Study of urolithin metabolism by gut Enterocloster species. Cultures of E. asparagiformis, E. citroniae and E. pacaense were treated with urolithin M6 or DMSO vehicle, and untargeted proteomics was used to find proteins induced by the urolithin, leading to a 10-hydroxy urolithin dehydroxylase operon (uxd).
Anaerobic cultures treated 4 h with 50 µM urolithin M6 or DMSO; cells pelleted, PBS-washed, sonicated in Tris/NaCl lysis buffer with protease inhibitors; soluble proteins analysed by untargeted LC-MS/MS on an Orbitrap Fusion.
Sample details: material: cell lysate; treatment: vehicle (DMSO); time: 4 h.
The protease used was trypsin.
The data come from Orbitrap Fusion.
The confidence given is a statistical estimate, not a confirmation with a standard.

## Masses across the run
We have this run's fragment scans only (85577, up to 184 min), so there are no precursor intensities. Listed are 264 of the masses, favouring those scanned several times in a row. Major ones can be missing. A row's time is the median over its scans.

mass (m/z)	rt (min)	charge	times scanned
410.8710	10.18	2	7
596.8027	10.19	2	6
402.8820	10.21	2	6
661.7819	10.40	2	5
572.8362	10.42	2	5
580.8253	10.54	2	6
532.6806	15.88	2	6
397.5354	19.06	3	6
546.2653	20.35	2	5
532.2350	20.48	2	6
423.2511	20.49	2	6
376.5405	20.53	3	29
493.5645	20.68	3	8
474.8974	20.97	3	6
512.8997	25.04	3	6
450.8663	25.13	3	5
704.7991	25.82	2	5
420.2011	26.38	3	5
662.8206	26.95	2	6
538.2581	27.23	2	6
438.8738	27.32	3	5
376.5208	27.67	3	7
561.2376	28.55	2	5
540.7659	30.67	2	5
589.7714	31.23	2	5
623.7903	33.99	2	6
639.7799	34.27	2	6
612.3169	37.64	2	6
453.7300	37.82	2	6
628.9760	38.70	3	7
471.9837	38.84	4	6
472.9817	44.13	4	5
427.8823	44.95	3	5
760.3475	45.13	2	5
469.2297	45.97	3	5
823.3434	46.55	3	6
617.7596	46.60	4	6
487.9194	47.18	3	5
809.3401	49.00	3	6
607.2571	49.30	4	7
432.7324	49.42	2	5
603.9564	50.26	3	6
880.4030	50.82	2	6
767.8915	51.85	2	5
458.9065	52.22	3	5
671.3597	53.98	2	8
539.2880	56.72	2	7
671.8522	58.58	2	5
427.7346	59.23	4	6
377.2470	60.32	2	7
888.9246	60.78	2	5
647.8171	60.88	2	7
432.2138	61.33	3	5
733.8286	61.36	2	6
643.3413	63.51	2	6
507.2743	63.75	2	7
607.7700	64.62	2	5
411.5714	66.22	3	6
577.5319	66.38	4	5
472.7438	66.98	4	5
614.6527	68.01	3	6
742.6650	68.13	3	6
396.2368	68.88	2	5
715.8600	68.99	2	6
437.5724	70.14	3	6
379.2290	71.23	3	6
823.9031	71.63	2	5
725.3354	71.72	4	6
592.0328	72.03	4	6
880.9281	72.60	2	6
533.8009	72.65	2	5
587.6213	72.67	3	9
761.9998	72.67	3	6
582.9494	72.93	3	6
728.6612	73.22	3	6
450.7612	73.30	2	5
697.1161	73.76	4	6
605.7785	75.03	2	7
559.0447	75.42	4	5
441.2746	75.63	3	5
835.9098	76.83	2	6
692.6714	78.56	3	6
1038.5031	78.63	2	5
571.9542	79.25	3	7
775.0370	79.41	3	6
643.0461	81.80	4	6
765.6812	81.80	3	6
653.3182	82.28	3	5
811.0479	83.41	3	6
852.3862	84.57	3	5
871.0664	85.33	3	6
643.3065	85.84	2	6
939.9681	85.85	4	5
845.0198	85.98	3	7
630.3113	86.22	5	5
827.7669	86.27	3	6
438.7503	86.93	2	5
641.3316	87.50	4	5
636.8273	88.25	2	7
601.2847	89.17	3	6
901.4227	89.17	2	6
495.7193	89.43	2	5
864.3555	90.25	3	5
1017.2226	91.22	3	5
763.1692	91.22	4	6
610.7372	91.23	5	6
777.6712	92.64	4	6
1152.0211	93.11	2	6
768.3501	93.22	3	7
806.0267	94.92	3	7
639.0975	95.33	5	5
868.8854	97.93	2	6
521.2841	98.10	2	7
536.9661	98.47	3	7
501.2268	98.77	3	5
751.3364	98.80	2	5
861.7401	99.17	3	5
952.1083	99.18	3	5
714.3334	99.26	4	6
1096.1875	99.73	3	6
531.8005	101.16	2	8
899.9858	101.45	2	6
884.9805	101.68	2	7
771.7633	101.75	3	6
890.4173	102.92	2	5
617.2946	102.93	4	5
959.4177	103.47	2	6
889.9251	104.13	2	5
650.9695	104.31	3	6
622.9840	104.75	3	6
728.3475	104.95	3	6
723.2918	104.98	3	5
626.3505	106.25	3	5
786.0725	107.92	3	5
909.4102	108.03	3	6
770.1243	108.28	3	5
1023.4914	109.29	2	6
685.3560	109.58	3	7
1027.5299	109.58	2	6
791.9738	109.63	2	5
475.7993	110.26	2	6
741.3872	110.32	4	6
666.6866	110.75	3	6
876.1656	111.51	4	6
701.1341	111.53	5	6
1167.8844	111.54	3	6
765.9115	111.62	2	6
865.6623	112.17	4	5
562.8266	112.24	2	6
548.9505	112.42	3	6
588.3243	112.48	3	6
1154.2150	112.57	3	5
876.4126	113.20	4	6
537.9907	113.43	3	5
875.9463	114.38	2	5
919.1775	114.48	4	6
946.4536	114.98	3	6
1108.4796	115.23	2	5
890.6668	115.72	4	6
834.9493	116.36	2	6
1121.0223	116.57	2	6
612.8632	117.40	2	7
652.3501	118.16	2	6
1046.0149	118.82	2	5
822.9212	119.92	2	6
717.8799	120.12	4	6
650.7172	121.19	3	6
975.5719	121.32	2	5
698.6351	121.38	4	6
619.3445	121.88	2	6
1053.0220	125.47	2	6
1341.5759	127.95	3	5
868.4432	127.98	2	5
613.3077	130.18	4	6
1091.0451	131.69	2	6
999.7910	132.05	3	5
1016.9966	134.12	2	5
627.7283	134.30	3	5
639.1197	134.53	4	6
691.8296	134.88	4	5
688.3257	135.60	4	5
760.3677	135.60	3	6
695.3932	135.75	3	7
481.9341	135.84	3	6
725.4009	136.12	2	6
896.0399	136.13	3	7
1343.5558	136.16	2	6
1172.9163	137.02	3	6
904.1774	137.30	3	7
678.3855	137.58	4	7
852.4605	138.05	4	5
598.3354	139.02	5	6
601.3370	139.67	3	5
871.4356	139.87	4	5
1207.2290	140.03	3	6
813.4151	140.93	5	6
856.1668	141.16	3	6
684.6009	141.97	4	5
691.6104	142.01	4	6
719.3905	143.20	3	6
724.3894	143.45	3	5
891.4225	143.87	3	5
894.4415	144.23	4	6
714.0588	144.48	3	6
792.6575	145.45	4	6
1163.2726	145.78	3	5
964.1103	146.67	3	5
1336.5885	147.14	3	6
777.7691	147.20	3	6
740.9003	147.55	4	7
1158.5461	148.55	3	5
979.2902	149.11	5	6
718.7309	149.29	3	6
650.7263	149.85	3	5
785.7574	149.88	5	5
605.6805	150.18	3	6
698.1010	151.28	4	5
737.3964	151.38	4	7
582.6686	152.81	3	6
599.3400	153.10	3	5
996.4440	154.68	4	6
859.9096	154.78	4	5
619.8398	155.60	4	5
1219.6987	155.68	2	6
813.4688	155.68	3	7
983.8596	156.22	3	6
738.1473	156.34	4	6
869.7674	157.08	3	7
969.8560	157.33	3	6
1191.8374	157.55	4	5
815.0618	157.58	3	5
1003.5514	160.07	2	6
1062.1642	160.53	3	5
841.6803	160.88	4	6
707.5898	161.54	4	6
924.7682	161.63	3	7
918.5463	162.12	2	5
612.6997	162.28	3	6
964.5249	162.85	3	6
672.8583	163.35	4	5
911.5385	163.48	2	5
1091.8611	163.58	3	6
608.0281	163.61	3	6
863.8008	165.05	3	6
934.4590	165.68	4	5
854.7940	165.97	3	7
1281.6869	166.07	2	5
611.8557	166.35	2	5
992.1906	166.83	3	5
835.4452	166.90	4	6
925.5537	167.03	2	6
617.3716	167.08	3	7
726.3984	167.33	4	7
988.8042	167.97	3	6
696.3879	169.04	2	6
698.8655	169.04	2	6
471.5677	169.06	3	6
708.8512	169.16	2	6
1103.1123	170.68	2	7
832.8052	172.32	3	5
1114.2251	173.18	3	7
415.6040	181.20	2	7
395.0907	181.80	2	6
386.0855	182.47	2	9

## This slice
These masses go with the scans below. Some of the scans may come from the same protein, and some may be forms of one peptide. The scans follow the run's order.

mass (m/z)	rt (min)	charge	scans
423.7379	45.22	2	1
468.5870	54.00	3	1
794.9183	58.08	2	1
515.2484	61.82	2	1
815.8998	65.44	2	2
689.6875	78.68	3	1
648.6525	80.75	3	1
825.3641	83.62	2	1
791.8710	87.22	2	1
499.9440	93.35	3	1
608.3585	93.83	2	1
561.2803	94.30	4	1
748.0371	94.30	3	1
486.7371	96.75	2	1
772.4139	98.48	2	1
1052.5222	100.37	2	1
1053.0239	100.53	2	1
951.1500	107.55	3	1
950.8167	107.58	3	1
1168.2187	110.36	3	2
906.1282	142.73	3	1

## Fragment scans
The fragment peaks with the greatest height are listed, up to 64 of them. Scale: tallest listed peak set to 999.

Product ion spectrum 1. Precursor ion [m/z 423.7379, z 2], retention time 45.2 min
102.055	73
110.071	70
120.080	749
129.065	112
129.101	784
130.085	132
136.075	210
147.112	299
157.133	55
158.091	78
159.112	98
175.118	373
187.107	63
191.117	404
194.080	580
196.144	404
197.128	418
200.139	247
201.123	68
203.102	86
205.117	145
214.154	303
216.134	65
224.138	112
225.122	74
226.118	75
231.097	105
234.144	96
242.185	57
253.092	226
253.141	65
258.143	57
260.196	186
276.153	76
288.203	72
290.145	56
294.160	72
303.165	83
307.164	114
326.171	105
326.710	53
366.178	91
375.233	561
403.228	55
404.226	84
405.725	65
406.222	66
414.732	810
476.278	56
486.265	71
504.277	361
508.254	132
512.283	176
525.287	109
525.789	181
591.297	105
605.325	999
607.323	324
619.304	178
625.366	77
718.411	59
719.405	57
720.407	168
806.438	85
Match: QITESIR
Match probability: 0.98
Source protein: ABC transporter, ATP-binding protein (CLOSTASPAR_06235, C0DAD2, [Clostridium] asparagiforme)
Peaks accounted for: 102.055 is Imm-E | 158.091 is y1-NH3 | 175.118 is y1 | 214.154 is a2 | 224.138 is b2-H2O | 225.122 is b2-NH3 | 288.203 is y2 | 294.160 is y5-H2O 2+ | 303.165 is y5 2+ | 326.171 is b3-NH3 | 375.233 is y3 | 414.732 is prec-H2O 2+ | 486.265 is y4-H2O | 504.277 is y4 | 605.325 is y5 | 718.411 is y6

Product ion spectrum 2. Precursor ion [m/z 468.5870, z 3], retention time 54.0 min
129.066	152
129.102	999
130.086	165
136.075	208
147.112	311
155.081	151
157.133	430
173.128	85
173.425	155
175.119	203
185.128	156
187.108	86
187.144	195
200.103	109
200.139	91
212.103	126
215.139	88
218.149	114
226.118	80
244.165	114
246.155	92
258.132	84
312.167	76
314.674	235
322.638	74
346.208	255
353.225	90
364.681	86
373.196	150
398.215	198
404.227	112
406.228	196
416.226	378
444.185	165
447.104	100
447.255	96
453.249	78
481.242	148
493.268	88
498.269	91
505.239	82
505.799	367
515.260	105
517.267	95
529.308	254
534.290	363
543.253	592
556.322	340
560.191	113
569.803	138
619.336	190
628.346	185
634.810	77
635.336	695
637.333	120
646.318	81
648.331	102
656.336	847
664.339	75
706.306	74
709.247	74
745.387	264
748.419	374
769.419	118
Match: DGRDVLLTQTGTK
Match probability: 0.70
Close rivals: DGRDVIITQTGTK, probability 0.25
Leucine and isoleucine cannot be told apart here.
Source protein: 5'-nucleotidase, C-terminal domain protein (CLOSTASPAR_00285, C0CTI7, [Clostridium] asparagiforme)
Peaks accounted for (first sequence): 129.102 is y1-H2O | 130.086 is y1-NH3 | 147.112 is y1 | 406.228 is y4 | 444.185 is b4 | 515.260 is a5 | 517.267 is y5-NH3 | 529.308 is y10-H2O 2+ | 534.290 is y5 | 543.253 is b5 | 569.803 is b11-H2O 2+ | 635.336 is y6 | 656.336 is b6 | 748.419 is y7 | 769.419 is b7

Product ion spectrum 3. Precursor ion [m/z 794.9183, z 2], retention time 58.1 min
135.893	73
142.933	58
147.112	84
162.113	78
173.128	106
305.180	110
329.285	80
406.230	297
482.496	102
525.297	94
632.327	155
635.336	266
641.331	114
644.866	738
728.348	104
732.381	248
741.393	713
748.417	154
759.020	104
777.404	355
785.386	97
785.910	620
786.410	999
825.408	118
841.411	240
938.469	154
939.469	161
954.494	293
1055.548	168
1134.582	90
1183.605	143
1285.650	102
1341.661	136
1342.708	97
Match: NADGRDVLLTQTGTK
Match probability: 0.99
Source protein: 5'-nucleotidase, C-terminal domain protein (CLOSTASPAR_00285, C0CTI7, [Clostridium] asparagiforme)
Peaks accounted for: 147.112 is y1 | 305.180 is y3 | 406.230 is y4 | 635.336 is y6 | 644.866 is y12 2+ | 748.417 is y7 | 785.910 is prec-H2O 2+ | 786.410 is prec-NH3 2+ | 841.411 is b8 | 954.494 is b9 | 1055.548 is b10 | 1183.605 is b11 | 1341.661 is b13

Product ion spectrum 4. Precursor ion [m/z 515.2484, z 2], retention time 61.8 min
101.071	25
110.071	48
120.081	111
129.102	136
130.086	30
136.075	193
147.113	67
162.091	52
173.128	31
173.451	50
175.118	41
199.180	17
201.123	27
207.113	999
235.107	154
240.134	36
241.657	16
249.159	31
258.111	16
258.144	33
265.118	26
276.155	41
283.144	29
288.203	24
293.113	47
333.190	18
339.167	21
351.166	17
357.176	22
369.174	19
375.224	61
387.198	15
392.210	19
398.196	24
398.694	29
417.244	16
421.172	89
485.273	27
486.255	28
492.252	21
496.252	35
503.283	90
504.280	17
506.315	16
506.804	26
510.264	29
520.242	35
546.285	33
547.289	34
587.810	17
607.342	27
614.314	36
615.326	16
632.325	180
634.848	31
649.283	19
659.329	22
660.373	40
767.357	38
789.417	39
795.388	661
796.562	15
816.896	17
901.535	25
Match: SFYEQVEK
Match probability: 0.98
Source protein: Homoserine dehydrogenase, NAD binding domain protein (CLOSTASPAR_01514, C0CWZ3, [Clostridium] asparagiforme)
Peaks accounted for: 101.071 is Imm-Q | 120.081 is Imm-F | 129.102 is y1-H2O | 130.086 is y1-NH3 | 136.075 is Imm-Y | 147.113 is y1 | 207.113 is a2 | 235.107 is b2 | 258.111 is internal-EQ | 258.144 is y2-H2O | 265.118 is internal-YE-CO | 276.155 is y2 | 293.113 is internal-YE | 339.167 is internal-EQV-H2O | 357.176 is internal-EQV | 375.224 is y3 | 398.196 is y6 2+ | 421.172 is internal-YEQ | 485.273 is y4-H2O | 486.255 is y4-NH3 | 503.283 is y4 | 520.242 is internal-YEQV | 614.314 is y5-H2O | 632.325 is y5 | 795.388 is y6

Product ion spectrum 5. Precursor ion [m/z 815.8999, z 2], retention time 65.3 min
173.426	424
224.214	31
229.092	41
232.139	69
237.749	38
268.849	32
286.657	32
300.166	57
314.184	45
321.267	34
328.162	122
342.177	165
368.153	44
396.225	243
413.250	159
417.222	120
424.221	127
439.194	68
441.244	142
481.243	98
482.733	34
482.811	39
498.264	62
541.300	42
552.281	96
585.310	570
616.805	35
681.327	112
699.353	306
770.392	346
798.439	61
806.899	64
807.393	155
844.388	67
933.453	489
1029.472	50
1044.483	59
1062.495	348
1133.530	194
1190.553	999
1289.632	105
Match: LGGNVGAEYANPAGQGR
Match probability: 0.99
Source protein: 5'-nucleotidase, C-terminal domain protein (CLOSTASPAR_00285, C0CTI7, [Clostridium] asparagiforme)
Peaks accounted for: 229.092 is internal-GGN | 232.139 is y2 | 314.184 is a4 | 328.162 is internal-GGNV | 342.177 is b4 | 413.250 is a5 | 417.222 is y4 | 424.221 is b5-NH3 | 441.244 is b5 | 481.243 is b6-NH3 | 498.264 is b6 | 552.281 is b7-NH3 | 585.310 is y6 | 681.327 is b8-NH3 | 699.353 is y7 | 770.392 is y8 | 806.899 is prec-H2O 2+ | 807.393 is prec-NH3 2+ | 844.388 is b9-NH3 | 933.453 is y9 | 1029.472 is b11-NH3 | 1044.483 is y10-H2O | 1062.495 is y10 | 1133.530 is y11 | 1190.553 is y12 | 1289.632 is y13

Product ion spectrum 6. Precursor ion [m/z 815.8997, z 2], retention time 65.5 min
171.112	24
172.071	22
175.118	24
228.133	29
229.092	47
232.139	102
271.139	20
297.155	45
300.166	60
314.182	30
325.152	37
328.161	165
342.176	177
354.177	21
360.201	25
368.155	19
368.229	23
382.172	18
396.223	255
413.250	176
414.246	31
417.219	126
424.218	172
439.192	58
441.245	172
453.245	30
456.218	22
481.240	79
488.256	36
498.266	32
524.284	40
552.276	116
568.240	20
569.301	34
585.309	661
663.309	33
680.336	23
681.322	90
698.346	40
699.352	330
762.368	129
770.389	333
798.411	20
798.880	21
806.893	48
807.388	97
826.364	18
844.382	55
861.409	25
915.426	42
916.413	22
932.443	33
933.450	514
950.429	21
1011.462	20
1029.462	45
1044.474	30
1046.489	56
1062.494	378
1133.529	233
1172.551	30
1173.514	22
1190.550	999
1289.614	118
The same precursor as scan 5 and at about the same time. The peaks in common include scan 5's y6, y7, y8, y9, y10, y11, y12 and y13.
Match: LGGNVGAEYANPAGQGR
Match probability: 0.99
Source protein: 5'-nucleotidase, C-terminal domain protein (CLOSTASPAR_00285, C0CTI7, [Clostridium] asparagiforme)
Peaks accounted for: 171.112 is b2 | 172.071 is internal-GN | 175.118 is y1 | 228.133 is b3 | 229.092 is internal-GGN | 232.139 is y2 | 271.139 is internal-GNV | 314.182 is a4 | 325.152 is b4-NH3 | 328.161 is internal-GGNV | 342.176 is b4 | 354.177 is internal-ANPA | 360.201 is y3 | 413.250 is a5 | 417.219 is y4 | 424.218 is b5-NH3 | 441.245 is b5 | 481.240 is b6-NH3 | 488.256 is y5 | 498.266 is b6 | 552.276 is b7-NH3 | 569.301 is b7 | 585.309 is y6 | 680.336 is b8-H2O | 681.322 is b8-NH3 | 698.346 is b8 | 699.352 is y7 | 770.389 is y8 | 806.893 is prec-H2O 2+ | 807.388 is prec-NH3 2+ | 844.382 is b9-NH3 | 861.409 is b9 | 915.426 is b10-NH3 | 932.443 is b10 | 933.450 is y9 | 1029.462 is b11-NH3 | 1044.474 is y10-H2O | 1046.489 is b11 | 1062.494 is y10 | 1133.529 is y11 | 1172.551 is y12-H2O | 1173.514 is y12-NH3 | 1190.550 is y12 | 1289.614 is y13

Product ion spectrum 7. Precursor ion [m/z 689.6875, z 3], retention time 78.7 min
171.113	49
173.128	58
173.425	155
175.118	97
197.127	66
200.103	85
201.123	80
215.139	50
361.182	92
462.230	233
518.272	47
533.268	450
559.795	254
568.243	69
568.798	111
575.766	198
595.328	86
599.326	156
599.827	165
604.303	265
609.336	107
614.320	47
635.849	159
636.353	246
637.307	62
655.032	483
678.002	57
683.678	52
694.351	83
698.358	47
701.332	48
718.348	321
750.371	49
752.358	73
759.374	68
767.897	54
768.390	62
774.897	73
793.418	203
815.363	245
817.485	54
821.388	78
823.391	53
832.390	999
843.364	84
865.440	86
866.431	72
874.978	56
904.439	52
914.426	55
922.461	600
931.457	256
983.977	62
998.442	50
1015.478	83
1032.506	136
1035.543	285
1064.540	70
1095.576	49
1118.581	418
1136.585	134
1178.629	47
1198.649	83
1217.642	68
Match: AVIGHTDVELTVNNAATGER
Match probability: 0.99
Source protein: 5'-nucleotidase, C-terminal domain protein (CLOSTASPAR_00285, C0CTI7, [Clostridium] asparagiforme)
Peaks accounted for: 171.113 is b2 | 173.128 is internal-TV-CO | 175.118 is y1 | 197.127 is internal-LT-H2O | 201.123 is internal-TV | 215.139 is internal-LT | 361.182 is y3 | 462.230 is y4 | 518.272 is b10 2+ | 533.268 is y5 | 559.795 is b11-H2O 2+ | 568.798 is b11 2+ | 604.303 is y6 | 683.678 is prec-H2O 3+ | 694.351 is b7 | 718.348 is y7 | 759.374 is b15-NH3 2+ | 767.897 is b15 2+ | 793.418 is b8 | 815.363 is y8-NH3 | 832.390 is y8 | 914.426 is y9-NH3 | 922.461 is b9 | 931.457 is y9 | 1015.478 is y10-NH3 | 1032.506 is y10 | 1035.543 is b10 | 1118.581 is b11-H2O | 1136.585 is b11 | 1217.642 is b12-H2O

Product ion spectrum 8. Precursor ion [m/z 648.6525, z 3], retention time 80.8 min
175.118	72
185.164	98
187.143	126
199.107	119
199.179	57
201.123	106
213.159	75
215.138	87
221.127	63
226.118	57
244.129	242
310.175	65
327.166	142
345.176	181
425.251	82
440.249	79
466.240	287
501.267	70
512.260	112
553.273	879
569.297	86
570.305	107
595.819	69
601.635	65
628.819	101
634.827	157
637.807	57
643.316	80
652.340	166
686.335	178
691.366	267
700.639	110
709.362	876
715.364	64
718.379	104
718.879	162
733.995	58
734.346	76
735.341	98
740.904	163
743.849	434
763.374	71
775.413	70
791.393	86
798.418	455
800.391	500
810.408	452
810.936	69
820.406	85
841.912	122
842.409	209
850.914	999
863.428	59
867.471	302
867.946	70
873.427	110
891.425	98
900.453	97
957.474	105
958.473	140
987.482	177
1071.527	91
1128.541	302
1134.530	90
Match: SGVTLDDKGNFTGVSGAYR
Match probability: 0.99
Source protein: 5'-nucleotidase, C-terminal domain protein (CLOSTASPAR_00285, C0CTI7, [Clostridium] asparagiforme)
Peaks accounted for: 175.118 is y1 | 187.143 is internal-TL-CO | 201.123 is internal-VT | 215.138 is internal-TL | 226.118 is b3-H2O | 244.129 is b3 | 327.166 is b4-H2O | 345.176 is b4 | 440.249 is b5-H2O | 466.240 is y4 | 553.273 is y5 | 628.819 is y12 2+ | 637.807 is b13-H2O 2+ | 652.340 is y6 | 686.335 is y13 2+ | 709.362 is y7 | 735.341 is y14-NH3 2+ | 743.849 is y14 2+ | 800.391 is y15 2+ | 810.408 is y8 | 841.912 is y16-H2O 2+ | 842.409 is y16-H2O 2+ M+1 | 850.914 is y16 2+ | 873.427 is b9 | 900.453 is y17 2+ | 957.474 is y9 | 1071.527 is y10 | 1128.541 is y11 | 1134.530 is b11

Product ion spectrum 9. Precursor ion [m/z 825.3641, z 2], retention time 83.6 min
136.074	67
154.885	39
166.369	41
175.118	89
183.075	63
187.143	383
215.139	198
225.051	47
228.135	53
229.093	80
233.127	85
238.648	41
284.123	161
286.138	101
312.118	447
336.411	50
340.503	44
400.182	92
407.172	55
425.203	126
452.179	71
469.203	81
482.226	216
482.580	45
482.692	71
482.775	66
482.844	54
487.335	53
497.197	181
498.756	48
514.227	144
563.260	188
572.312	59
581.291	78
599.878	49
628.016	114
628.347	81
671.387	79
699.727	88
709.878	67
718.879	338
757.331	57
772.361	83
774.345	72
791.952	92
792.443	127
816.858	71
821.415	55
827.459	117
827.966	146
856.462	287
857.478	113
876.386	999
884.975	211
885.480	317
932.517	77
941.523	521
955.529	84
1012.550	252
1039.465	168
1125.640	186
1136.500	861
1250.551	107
Match: DGLNNPYPTDGVC[+58.0055]AR
Match probability: 0.90
Source protein: Rubredoxin (CLOSTASPAR_00250, C0CTF2, [Clostridium] asparagiforme)
Peaks accounted for: 136.074 is Imm-Y | 175.118 is y1 | 286.138 is b3 | 400.182 is b4 | 407.172 is y3 | 497.197 is b5-NH3 | 514.227 is b5 | 563.260 is y5 | 774.345 is b7 | 816.858 is prec-NH3 2+ | 876.386 is y8 | 1039.465 is y9 | 1136.500 is y10 | 1250.551 is y11

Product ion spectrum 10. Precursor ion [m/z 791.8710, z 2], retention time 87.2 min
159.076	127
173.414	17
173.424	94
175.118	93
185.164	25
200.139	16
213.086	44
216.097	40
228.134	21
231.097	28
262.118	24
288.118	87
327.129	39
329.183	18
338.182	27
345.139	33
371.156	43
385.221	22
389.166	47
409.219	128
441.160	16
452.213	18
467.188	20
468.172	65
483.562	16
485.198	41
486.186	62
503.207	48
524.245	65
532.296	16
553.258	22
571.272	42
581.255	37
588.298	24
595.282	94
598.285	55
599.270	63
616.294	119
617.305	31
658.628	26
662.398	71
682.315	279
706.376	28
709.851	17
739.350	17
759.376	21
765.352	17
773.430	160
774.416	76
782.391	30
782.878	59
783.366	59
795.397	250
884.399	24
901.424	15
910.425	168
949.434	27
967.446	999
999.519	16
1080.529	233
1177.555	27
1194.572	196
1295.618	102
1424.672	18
Match: SAETNLGDLSADAYR
Match probability: 0.99
Source protein: 5'-nucleotidase, C-terminal domain protein (CLOSTASPAR_00285, C0CTI7, [Clostridium] asparagiforme)
Peaks accounted for: 159.076 is b2 | 175.118 is y1 | 200.139 is internal-NL-CO | 213.086 is internal-ET-H2O | 216.097 is internal-TN | 228.134 is internal-NL | 231.097 is internal-ET | 288.118 is b3 | 327.129 is internal-ETN-H2O | 329.183 is internal-TNL | 338.182 is y2 | 345.139 is internal-ETN | 371.156 is b4-H2O | 389.166 is b4 | 409.219 is y3 | 485.198 is b5-H2O | 486.186 is b5-NH3 | 503.207 is b5 | 524.245 is y4 | 588.298 is a6 | 595.282 is y5 | 598.285 is b6-H2O | 599.270 is b6-NH3 | 616.294 is b6 | 682.315 is y6 | 739.350 is y14-H2O 2+ | 795.397 is y7 | 884.399 is b9-NH3 | 901.424 is b9 | 910.425 is y8 | 949.434 is y9-H2O | 967.446 is y9 | 1080.529 is y10 | 1177.555 is y11-NH3 | 1194.572 is y11 | 1295.618 is y12 | 1424.672 is y13

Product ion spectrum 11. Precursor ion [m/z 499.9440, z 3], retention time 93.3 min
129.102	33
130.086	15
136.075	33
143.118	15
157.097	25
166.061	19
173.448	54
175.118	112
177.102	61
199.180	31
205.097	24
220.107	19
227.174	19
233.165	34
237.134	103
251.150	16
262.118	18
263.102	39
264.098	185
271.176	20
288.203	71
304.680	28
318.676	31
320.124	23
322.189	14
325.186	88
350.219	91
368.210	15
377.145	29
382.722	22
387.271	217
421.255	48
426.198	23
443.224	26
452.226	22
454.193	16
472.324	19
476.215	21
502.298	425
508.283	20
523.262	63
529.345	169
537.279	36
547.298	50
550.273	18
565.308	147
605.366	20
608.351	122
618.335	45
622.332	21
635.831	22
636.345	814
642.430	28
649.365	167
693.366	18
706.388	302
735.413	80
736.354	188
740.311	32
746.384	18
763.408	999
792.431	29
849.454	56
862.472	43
Match: VHIASGAVGGFDVLR
Match probability: 0.99
Source protein: Homoserine dehydrogenase, NAD binding domain protein (CLOSTASPAR_01514, C0CWZ3, [Clostridium] asparagiforme)
Peaks accounted for: 129.102 is internal-VG-CO | 157.097 is internal-VG | 175.118 is y1 | 177.102 is internal-GF-CO | 205.097 is internal-GF | 237.134 is b2 | 251.150 is internal-HI | 262.118 is internal-GGF | 263.102 is internal-FD | 271.176 is y2-NH3 | 288.203 is y2 | 318.676 is b7 2+ | 320.124 is internal-GFD | 322.189 is internal-HIA | 325.186 is y5 2+ | 350.219 is b3 | 368.210 is b8 2+ | 377.145 is internal-GGFD | 387.271 is y3 | 421.255 is b4 | 502.298 is y4 | 508.283 is b5 | 547.298 is b6-H2O | 565.308 is b6 | 608.351 is a7 | 618.335 is b7-H2O | 636.345 is b7 | 649.365 is y5 | 706.388 is y6 | 735.413 is b8 | 746.384 is y7-NH3 | 763.408 is y7 | 792.431 is b9 | 849.454 is b10 | 862.472 is y8

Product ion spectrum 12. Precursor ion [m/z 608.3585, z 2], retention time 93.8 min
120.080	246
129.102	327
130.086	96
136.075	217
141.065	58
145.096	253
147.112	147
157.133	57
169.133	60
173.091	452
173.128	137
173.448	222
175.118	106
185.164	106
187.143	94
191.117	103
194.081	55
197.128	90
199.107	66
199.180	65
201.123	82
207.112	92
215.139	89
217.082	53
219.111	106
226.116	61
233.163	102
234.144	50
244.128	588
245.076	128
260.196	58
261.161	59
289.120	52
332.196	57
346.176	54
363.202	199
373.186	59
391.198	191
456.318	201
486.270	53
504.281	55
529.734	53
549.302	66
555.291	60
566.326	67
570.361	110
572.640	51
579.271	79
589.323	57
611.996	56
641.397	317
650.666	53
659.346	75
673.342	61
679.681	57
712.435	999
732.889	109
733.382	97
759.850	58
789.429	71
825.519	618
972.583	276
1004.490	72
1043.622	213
Match: TAAFIAANPVLK
Match probability: 0.99
Source protein: cysteine-S-conjugate beta-lyase (CLOSTASPAR_01194, C0CW40, [Clostridium] asparagiforme)
Peaks accounted for: 120.080 is Imm-F | 129.102 is y1-H2O | 130.086 is y1-NH3 | 145.096 is a2 | 147.112 is y1 | 169.133 is internal-PV-CO | 173.091 is b2 | 191.117 is internal-AF-CO | 197.128 is internal-PV | 219.111 is internal-AF | 226.116 is b3-H2O | 233.163 is internal-FI-CO | 244.128 is b3 | 260.196 is y2 | 261.161 is internal-FI | 332.196 is internal-AFI | 363.202 is a4 | 373.186 is b4-H2O | 391.198 is b4 | 456.318 is y4 | 486.270 is b5-H2O | 504.281 is b5 | 570.361 is y5 | 641.397 is y6 | 712.435 is y7 | 825.519 is y8 | 972.583 is y9 | 1043.622 is y10

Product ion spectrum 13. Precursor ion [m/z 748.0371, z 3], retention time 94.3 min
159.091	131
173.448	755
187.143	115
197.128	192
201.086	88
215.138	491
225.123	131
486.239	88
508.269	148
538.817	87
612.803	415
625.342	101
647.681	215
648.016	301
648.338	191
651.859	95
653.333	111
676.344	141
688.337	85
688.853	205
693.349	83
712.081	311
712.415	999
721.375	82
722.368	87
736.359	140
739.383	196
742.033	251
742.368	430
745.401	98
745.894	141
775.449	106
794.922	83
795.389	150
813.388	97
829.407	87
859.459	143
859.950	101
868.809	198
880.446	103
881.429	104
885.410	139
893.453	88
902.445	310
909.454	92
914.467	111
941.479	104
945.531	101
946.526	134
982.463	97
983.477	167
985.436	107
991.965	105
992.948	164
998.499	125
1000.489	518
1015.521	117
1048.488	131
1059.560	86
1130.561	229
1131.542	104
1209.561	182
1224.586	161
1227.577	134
Match: ELGDQNRWIDIYNHNLNK
Match probability: 0.99
Source protein: 5'-nucleotidase, C-terminal domain protein (CLOSTASPAR_00285, C0CTI7, [Clostridium] asparagiforme)
Peaks accounted for: 159.091 is Imm-W | 215.138 is a2 | 225.123 is b2-H2O | 508.269 is y8 2+ | 625.342 is y5 | 722.368 is y6-NH3 | 739.383 is y6 | 742.033 is prec-H2O 3+ | 742.368 is prec-NH3 3+ | 813.388 is b7 | 885.410 is y7-NH3 | 902.445 is y7 | 914.467 is y14 2+ | 982.463 is b16-H2O 2+ | 991.965 is y16-NH3 2+ | 998.499 is y8-NH3 | 1000.489 is y16 2+ | 1015.521 is y8 | 1048.488 is b17 2+ | 1130.561 is y9 | 1209.561 is b10-H2O | 1227.577 is b10

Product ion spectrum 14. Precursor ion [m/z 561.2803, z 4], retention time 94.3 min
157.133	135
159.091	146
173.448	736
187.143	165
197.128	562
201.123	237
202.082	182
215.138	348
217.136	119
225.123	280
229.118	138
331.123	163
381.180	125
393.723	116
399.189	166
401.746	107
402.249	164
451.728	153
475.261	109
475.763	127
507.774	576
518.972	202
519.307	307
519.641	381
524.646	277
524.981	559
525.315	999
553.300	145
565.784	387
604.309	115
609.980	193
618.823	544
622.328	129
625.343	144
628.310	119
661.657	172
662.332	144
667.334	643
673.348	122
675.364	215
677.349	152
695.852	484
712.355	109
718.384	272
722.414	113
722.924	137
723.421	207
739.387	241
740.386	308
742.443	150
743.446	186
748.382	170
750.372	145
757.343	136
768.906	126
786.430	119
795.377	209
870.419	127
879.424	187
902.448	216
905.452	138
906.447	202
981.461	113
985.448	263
Same neutral mass as scan 13, in a different charge state and at about the same time. Shared peaks include that scan's y5, y6 and y7.
Match: ELGDQNRWIDIYNHNLNK
Match probability: 0.90
Source protein: 5'-nucleotidase, C-terminal domain protein (CLOSTASPAR_00285, C0CTI7, [Clostridium] asparagiforme)
Peaks accounted for: 159.091 is Imm-W | 215.138 is a2 | 225.123 is b2-H2O | 451.728 is y7 2+ | 565.784 is y9 2+ | 609.980 is y14 3+ | 622.328 is y10 2+ | 625.343 is y5 | 667.334 is y16 3+ | 739.387 is y6 | 795.377 is b7-H2O | 902.448 is y7 | 981.461 is b8-H2O

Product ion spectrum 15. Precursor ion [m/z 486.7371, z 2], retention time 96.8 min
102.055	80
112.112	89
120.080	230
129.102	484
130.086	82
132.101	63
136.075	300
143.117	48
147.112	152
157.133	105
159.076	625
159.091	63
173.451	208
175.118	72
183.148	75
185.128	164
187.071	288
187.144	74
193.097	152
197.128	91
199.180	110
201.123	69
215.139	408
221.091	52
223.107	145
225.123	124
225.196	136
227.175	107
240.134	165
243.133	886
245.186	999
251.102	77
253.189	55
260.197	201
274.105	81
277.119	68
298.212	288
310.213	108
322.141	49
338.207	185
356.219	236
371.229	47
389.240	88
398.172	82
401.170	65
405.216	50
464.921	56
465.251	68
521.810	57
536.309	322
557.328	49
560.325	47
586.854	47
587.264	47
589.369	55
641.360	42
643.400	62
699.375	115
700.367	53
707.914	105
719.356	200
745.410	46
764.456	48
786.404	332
Match: DASYFEKL
Match probability: 0.99
Source protein: Rubredoxin (CLOSTASPAR_00250, C0CTF2, [Clostridium] asparagiforme)
Peaks accounted for: 102.055 is Imm-E | 120.080 is Imm-F | 132.101 is y1 | 136.075 is Imm-Y | 159.076 is a2 | 187.071 is b2 | 260.197 is y2 | 274.105 is b3 | 322.141 is internal-ASY | 371.229 is y3-H2O | 389.240 is y3 | 398.172 is internal-SYF | 405.216 is internal-FEK | 536.309 is y4 | 699.375 is y5 | 786.404 is y6

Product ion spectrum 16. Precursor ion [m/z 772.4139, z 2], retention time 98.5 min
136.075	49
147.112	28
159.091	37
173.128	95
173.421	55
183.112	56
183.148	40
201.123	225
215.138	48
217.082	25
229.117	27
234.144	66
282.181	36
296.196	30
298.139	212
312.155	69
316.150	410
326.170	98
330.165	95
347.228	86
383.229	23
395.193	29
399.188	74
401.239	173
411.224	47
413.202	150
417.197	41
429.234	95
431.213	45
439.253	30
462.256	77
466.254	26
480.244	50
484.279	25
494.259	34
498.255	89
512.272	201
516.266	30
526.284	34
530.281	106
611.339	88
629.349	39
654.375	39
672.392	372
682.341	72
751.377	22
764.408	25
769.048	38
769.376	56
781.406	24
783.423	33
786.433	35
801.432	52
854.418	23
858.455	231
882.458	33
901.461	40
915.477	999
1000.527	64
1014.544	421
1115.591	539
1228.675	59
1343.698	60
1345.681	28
Match: VTDITVGGEPLDLSK
Match probability: 0.99
Source protein: 5'-nucleotidase, C-terminal domain protein (CLOSTASPAR_00285, C0CTI7, [Clostridium] asparagiforme)
Peaks accounted for: 147.112 is y1 | 173.128 is a2 | 183.112 is b2-H2O | 201.123 is b2 | 215.138 is internal-IT | 217.082 is internal-TD | 229.117 is internal-DI | 234.144 is y2 | 298.139 is b3-H2O | 312.155 is internal-TDI-H2O | 316.150 is b3 | 326.170 is internal-PLD | 330.165 is internal-TDI | 347.228 is y3 | 401.239 is a4 | 411.224 is b4-H2O | 429.234 is b4 | 431.213 is internal-TDIT | 439.253 is internal-PLDL | 462.256 is y4 | 512.272 is b5-H2O | 526.284 is internal-PLDLS | 530.281 is b5 | 611.339 is b6-H2O | 629.349 is b6 | 654.375 is y6-H2O | 672.392 is y6 | 783.423 is y7-H2O | 801.432 is y7 | 854.418 is b9-H2O | 858.455 is y8 | 915.477 is y9 | 1014.544 is y10 | 1115.591 is y11 | 1228.675 is y12 | 1343.698 is y13

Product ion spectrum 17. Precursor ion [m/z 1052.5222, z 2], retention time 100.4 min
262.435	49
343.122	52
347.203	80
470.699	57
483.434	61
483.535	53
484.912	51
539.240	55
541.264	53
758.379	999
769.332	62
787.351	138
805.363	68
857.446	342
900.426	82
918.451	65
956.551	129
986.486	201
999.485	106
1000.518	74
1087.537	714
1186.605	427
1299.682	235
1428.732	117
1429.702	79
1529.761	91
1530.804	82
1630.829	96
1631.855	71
Match: TDGSITTELVTEVPAQDTAR
Match probability: 0.99
Source protein: 5'-nucleotidase, C-terminal domain protein (CLOSTASPAR_00285, C0CTI7, [Clostridium] asparagiforme)
Peaks accounted for: 343.122 is b4-H2O | 347.203 is y3 | 758.379 is y7 | 787.351 is b8-H2O | 805.363 is b8 | 857.446 is y8 | 900.426 is b9-H2O | 986.486 is y9 | 1087.537 is y10 | 1186.605 is y11 | 1299.682 is y12 | 1428.732 is y13 | 1630.829 is y15

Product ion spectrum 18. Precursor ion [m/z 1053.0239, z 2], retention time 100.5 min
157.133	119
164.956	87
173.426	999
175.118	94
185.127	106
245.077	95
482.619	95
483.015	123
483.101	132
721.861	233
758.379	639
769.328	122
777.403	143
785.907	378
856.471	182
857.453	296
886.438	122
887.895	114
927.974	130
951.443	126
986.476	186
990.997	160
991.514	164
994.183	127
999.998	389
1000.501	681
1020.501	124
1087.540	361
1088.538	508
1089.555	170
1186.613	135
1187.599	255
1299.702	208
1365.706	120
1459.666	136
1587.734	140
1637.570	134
Match: TDGSITTELVTEVPAQDTAR via the M+1 peak
Match probability: 0.90
Source protein: 5'-nucleotidase, C-terminal domain protein (CLOSTASPAR_00285, C0CTI7, [Clostridium] asparagiforme)
Peaks accounted for: 175.118 is y1 | 758.379 is y7 | 857.453 is y8 | 986.476 is y9 | 1087.540 is y10 | 1088.538 is y10 M+1 | 1186.613 is y11 | 1299.702 is y12

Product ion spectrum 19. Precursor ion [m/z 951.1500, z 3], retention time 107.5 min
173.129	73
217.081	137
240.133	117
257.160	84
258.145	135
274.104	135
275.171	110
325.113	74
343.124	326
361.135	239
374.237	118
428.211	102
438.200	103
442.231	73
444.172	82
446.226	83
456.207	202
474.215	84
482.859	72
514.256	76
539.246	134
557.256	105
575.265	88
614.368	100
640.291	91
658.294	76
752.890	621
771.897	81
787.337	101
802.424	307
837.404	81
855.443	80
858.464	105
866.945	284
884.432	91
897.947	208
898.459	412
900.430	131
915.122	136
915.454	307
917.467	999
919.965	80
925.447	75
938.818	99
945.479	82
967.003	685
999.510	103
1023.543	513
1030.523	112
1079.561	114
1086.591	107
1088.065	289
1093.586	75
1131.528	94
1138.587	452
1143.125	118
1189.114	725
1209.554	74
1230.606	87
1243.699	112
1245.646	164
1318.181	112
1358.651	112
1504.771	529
Match: TDGSITTELVTEVPAQDTARDYIVQK via the M+1 peak
Match probability: 0.99
Source protein: 5'-nucleotidase, C-terminal domain protein (CLOSTASPAR_00285, C0CTI7, [Clostridium] asparagiforme)
Peaks accounted for: 217.081 is b2 | 257.160 is y2-H2O | 258.145 is y2-NH3 | 274.104 is b3 | 275.171 is y2 | 343.124 is b4-H2O | 361.135 is b4 | 374.237 is y3 | 446.226 is a5 | 456.207 is b5-H2O | 474.215 is b5 | 557.256 is b6-H2O | 575.265 is b6 | 752.890 is y13 2+ | 787.337 is b8-H2O | 802.424 is y14 2+ | 866.945 is y15 2+ | 900.430 is b9-H2O | 917.467 is y16 2+ | 967.003 is y17 2+ | 1023.543 is y18 2+ | 1079.561 is y19-NH3 2+ | 1088.065 is y19 2+ | 1138.587 is y20 2+ | 1189.114 is y21 2+ | 1245.646 is y22 2+ | 1504.771 is y13

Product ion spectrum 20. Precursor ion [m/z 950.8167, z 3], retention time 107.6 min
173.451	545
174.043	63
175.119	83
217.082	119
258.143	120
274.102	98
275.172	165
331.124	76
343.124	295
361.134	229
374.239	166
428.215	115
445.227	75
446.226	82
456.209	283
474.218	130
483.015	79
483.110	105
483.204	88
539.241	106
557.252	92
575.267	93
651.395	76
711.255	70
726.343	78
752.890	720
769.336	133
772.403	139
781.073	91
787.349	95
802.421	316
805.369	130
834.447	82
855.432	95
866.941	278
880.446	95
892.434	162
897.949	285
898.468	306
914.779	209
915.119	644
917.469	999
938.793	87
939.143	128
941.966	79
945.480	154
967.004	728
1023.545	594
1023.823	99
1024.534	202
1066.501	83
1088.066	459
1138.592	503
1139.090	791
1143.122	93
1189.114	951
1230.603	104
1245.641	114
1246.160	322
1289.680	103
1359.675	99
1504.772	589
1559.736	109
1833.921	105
Match: TDGSITTELVTEVPAQDTARDYIVQK
Match probability: 0.99
Source protein: 5'-nucleotidase, C-terminal domain protein (CLOSTASPAR_00285, C0CTI7, [Clostridium] asparagiforme)
Peaks accounted for: 217.082 is b2 | 258.143 is y2-NH3 | 274.102 is b3 | 275.172 is y2 | 343.124 is b4-H2O | 361.134 is b4 | 374.239 is y3 | 445.227 is internal-ITTE | 446.226 is a5 | 456.209 is b5-H2O | 474.218 is b5 | 557.252 is b6-H2O | 575.267 is b6 | 752.890 is y13 2+ | 787.349 is b8-H2O | 802.421 is y14 2+ | 866.941 is y15 2+ | 917.469 is y16 2+ | 967.004 is y17 2+ | 1023.545 is y18 2+ | 1088.066 is y19 2+ | 1138.592 is y20 2+ | 1139.090 is y20 2+ M+1 | 1189.114 is y21 2+ | 1504.772 is y13 | 1833.921 is y16

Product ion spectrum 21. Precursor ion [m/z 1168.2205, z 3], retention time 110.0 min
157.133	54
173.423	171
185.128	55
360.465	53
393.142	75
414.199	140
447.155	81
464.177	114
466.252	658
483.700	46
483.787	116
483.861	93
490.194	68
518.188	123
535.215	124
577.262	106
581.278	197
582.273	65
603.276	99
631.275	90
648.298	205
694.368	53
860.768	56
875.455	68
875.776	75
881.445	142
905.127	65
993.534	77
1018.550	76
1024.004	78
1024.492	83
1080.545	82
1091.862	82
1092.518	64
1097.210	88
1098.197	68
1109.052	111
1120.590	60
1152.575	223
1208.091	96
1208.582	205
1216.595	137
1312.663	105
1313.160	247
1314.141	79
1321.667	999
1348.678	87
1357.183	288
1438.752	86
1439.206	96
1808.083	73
Match: no reliable match

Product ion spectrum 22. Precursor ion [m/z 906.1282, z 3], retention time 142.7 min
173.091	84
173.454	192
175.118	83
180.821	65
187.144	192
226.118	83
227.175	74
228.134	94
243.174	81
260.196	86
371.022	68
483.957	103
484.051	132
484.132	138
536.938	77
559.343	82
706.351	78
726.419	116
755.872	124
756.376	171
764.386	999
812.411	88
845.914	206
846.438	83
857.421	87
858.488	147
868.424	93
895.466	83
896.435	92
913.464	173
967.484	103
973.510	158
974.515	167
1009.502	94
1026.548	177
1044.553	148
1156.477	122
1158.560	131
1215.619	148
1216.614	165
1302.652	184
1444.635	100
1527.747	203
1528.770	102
Match: unassigned

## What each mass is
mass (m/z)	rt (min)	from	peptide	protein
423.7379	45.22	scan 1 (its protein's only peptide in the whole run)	QITESIR	ABC transporter, ATP-binding protein (C0DAD2) (rests on one peptide)
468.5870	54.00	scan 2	DGRDVLLTQTGTK (I or L uncertain)	5'-nucleotidase, C-terminal domain protein (C0CTI7)
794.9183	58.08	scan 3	NADGRDVLLTQTGTK	5'-nucleotidase, C-terminal domain protein (C0CTI7)
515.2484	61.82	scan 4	SFYEQVEK	Homoserine dehydrogenase, NAD binding domain protein (C0CWZ3)
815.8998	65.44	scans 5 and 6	LGGNVGAEYANPAGQGR	5'-nucleotidase, C-terminal domain protein (C0CTI7)
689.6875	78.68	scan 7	AVIGHTDVELTVNNAATGER	5'-nucleotidase, C-terminal domain protein (C0CTI7)
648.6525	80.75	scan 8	SGVTLDDKGNFTGVSGAYR	5'-nucleotidase, C-terminal domain protein (C0CTI7)
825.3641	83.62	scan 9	DGLNNPYPTDGVC[+58.0055]AR	Rubredoxin (C0CTF2)
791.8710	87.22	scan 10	SAETNLGDLSADAYR	5'-nucleotidase, C-terminal domain protein (C0CTI7)
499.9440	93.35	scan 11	VHIASGAVGGFDVLR	Homoserine dehydrogenase, NAD binding domain protein (C0CWZ3)
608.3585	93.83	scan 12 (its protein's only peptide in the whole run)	TAAFIAANPVLK	cysteine-S-conjugate beta-lyase (C0CW40) (rests on one peptide)
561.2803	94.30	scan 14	ELGDQNRWIDIYNHNLNK	5'-nucleotidase, C-terminal domain protein (C0CTI7)
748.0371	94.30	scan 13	ELGDQNRWIDIYNHNLNK	5'-nucleotidase, C-terminal domain protein (C0CTI7)
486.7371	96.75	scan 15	DASYFEKL	Rubredoxin (C0CTF2)
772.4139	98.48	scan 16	VTDITVGGEPLDLSK	5'-nucleotidase, C-terminal domain protein (C0CTI7)
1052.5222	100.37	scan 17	TDGSITTELVTEVPAQDTAR	5'-nucleotidase, C-terminal domain protein (C0CTI7)
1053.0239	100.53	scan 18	TDGSITTELVTEVPAQDTAR via the M+1 peak	5'-nucleotidase, C-terminal domain protein (C0CTI7)
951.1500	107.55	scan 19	TDGSITTELVTEVPAQDTARDYIVQK via the M+1 peak	5'-nucleotidase, C-terminal domain protein (C0CTI7)
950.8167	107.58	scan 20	TDGSITTELVTEVPAQDTARDYIVQK	5'-nucleotidase, C-terminal domain protein (C0CTI7)
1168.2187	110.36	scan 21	not assigned	-
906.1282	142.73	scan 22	not assigned	-

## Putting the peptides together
- Scans 2, 3, 5, 6, 7, 8, 10, 13, 14, 16, 17, 18, 19 and 20: 10 peptides of 5'-nucleotidase, C-terminal domain protein (CLOSTASPAR_00285, C0CTI7, [Clostridium] asparagiforme). These scans cover residues 264-278, 289-314, 325-342, 390-409, 413-427, 510-543 and 588-604 of its 608 residues.
- Scans 4 and 11: 2 peptides of Homoserine dehydrogenase, NAD binding domain protein (CLOSTASPAR_01514, C0CWZ3, [Clostridium] asparagiforme). These scans cover residues 118-125 and 134-148 of its 156 residues.
- Scans 9 and 15: 2 peptides of Rubredoxin (CLOSTASPAR_00250, C0CTF2, [Clostridium] asparagiforme). These scans cover residues 110-124 and 214-221 of its 221 residues.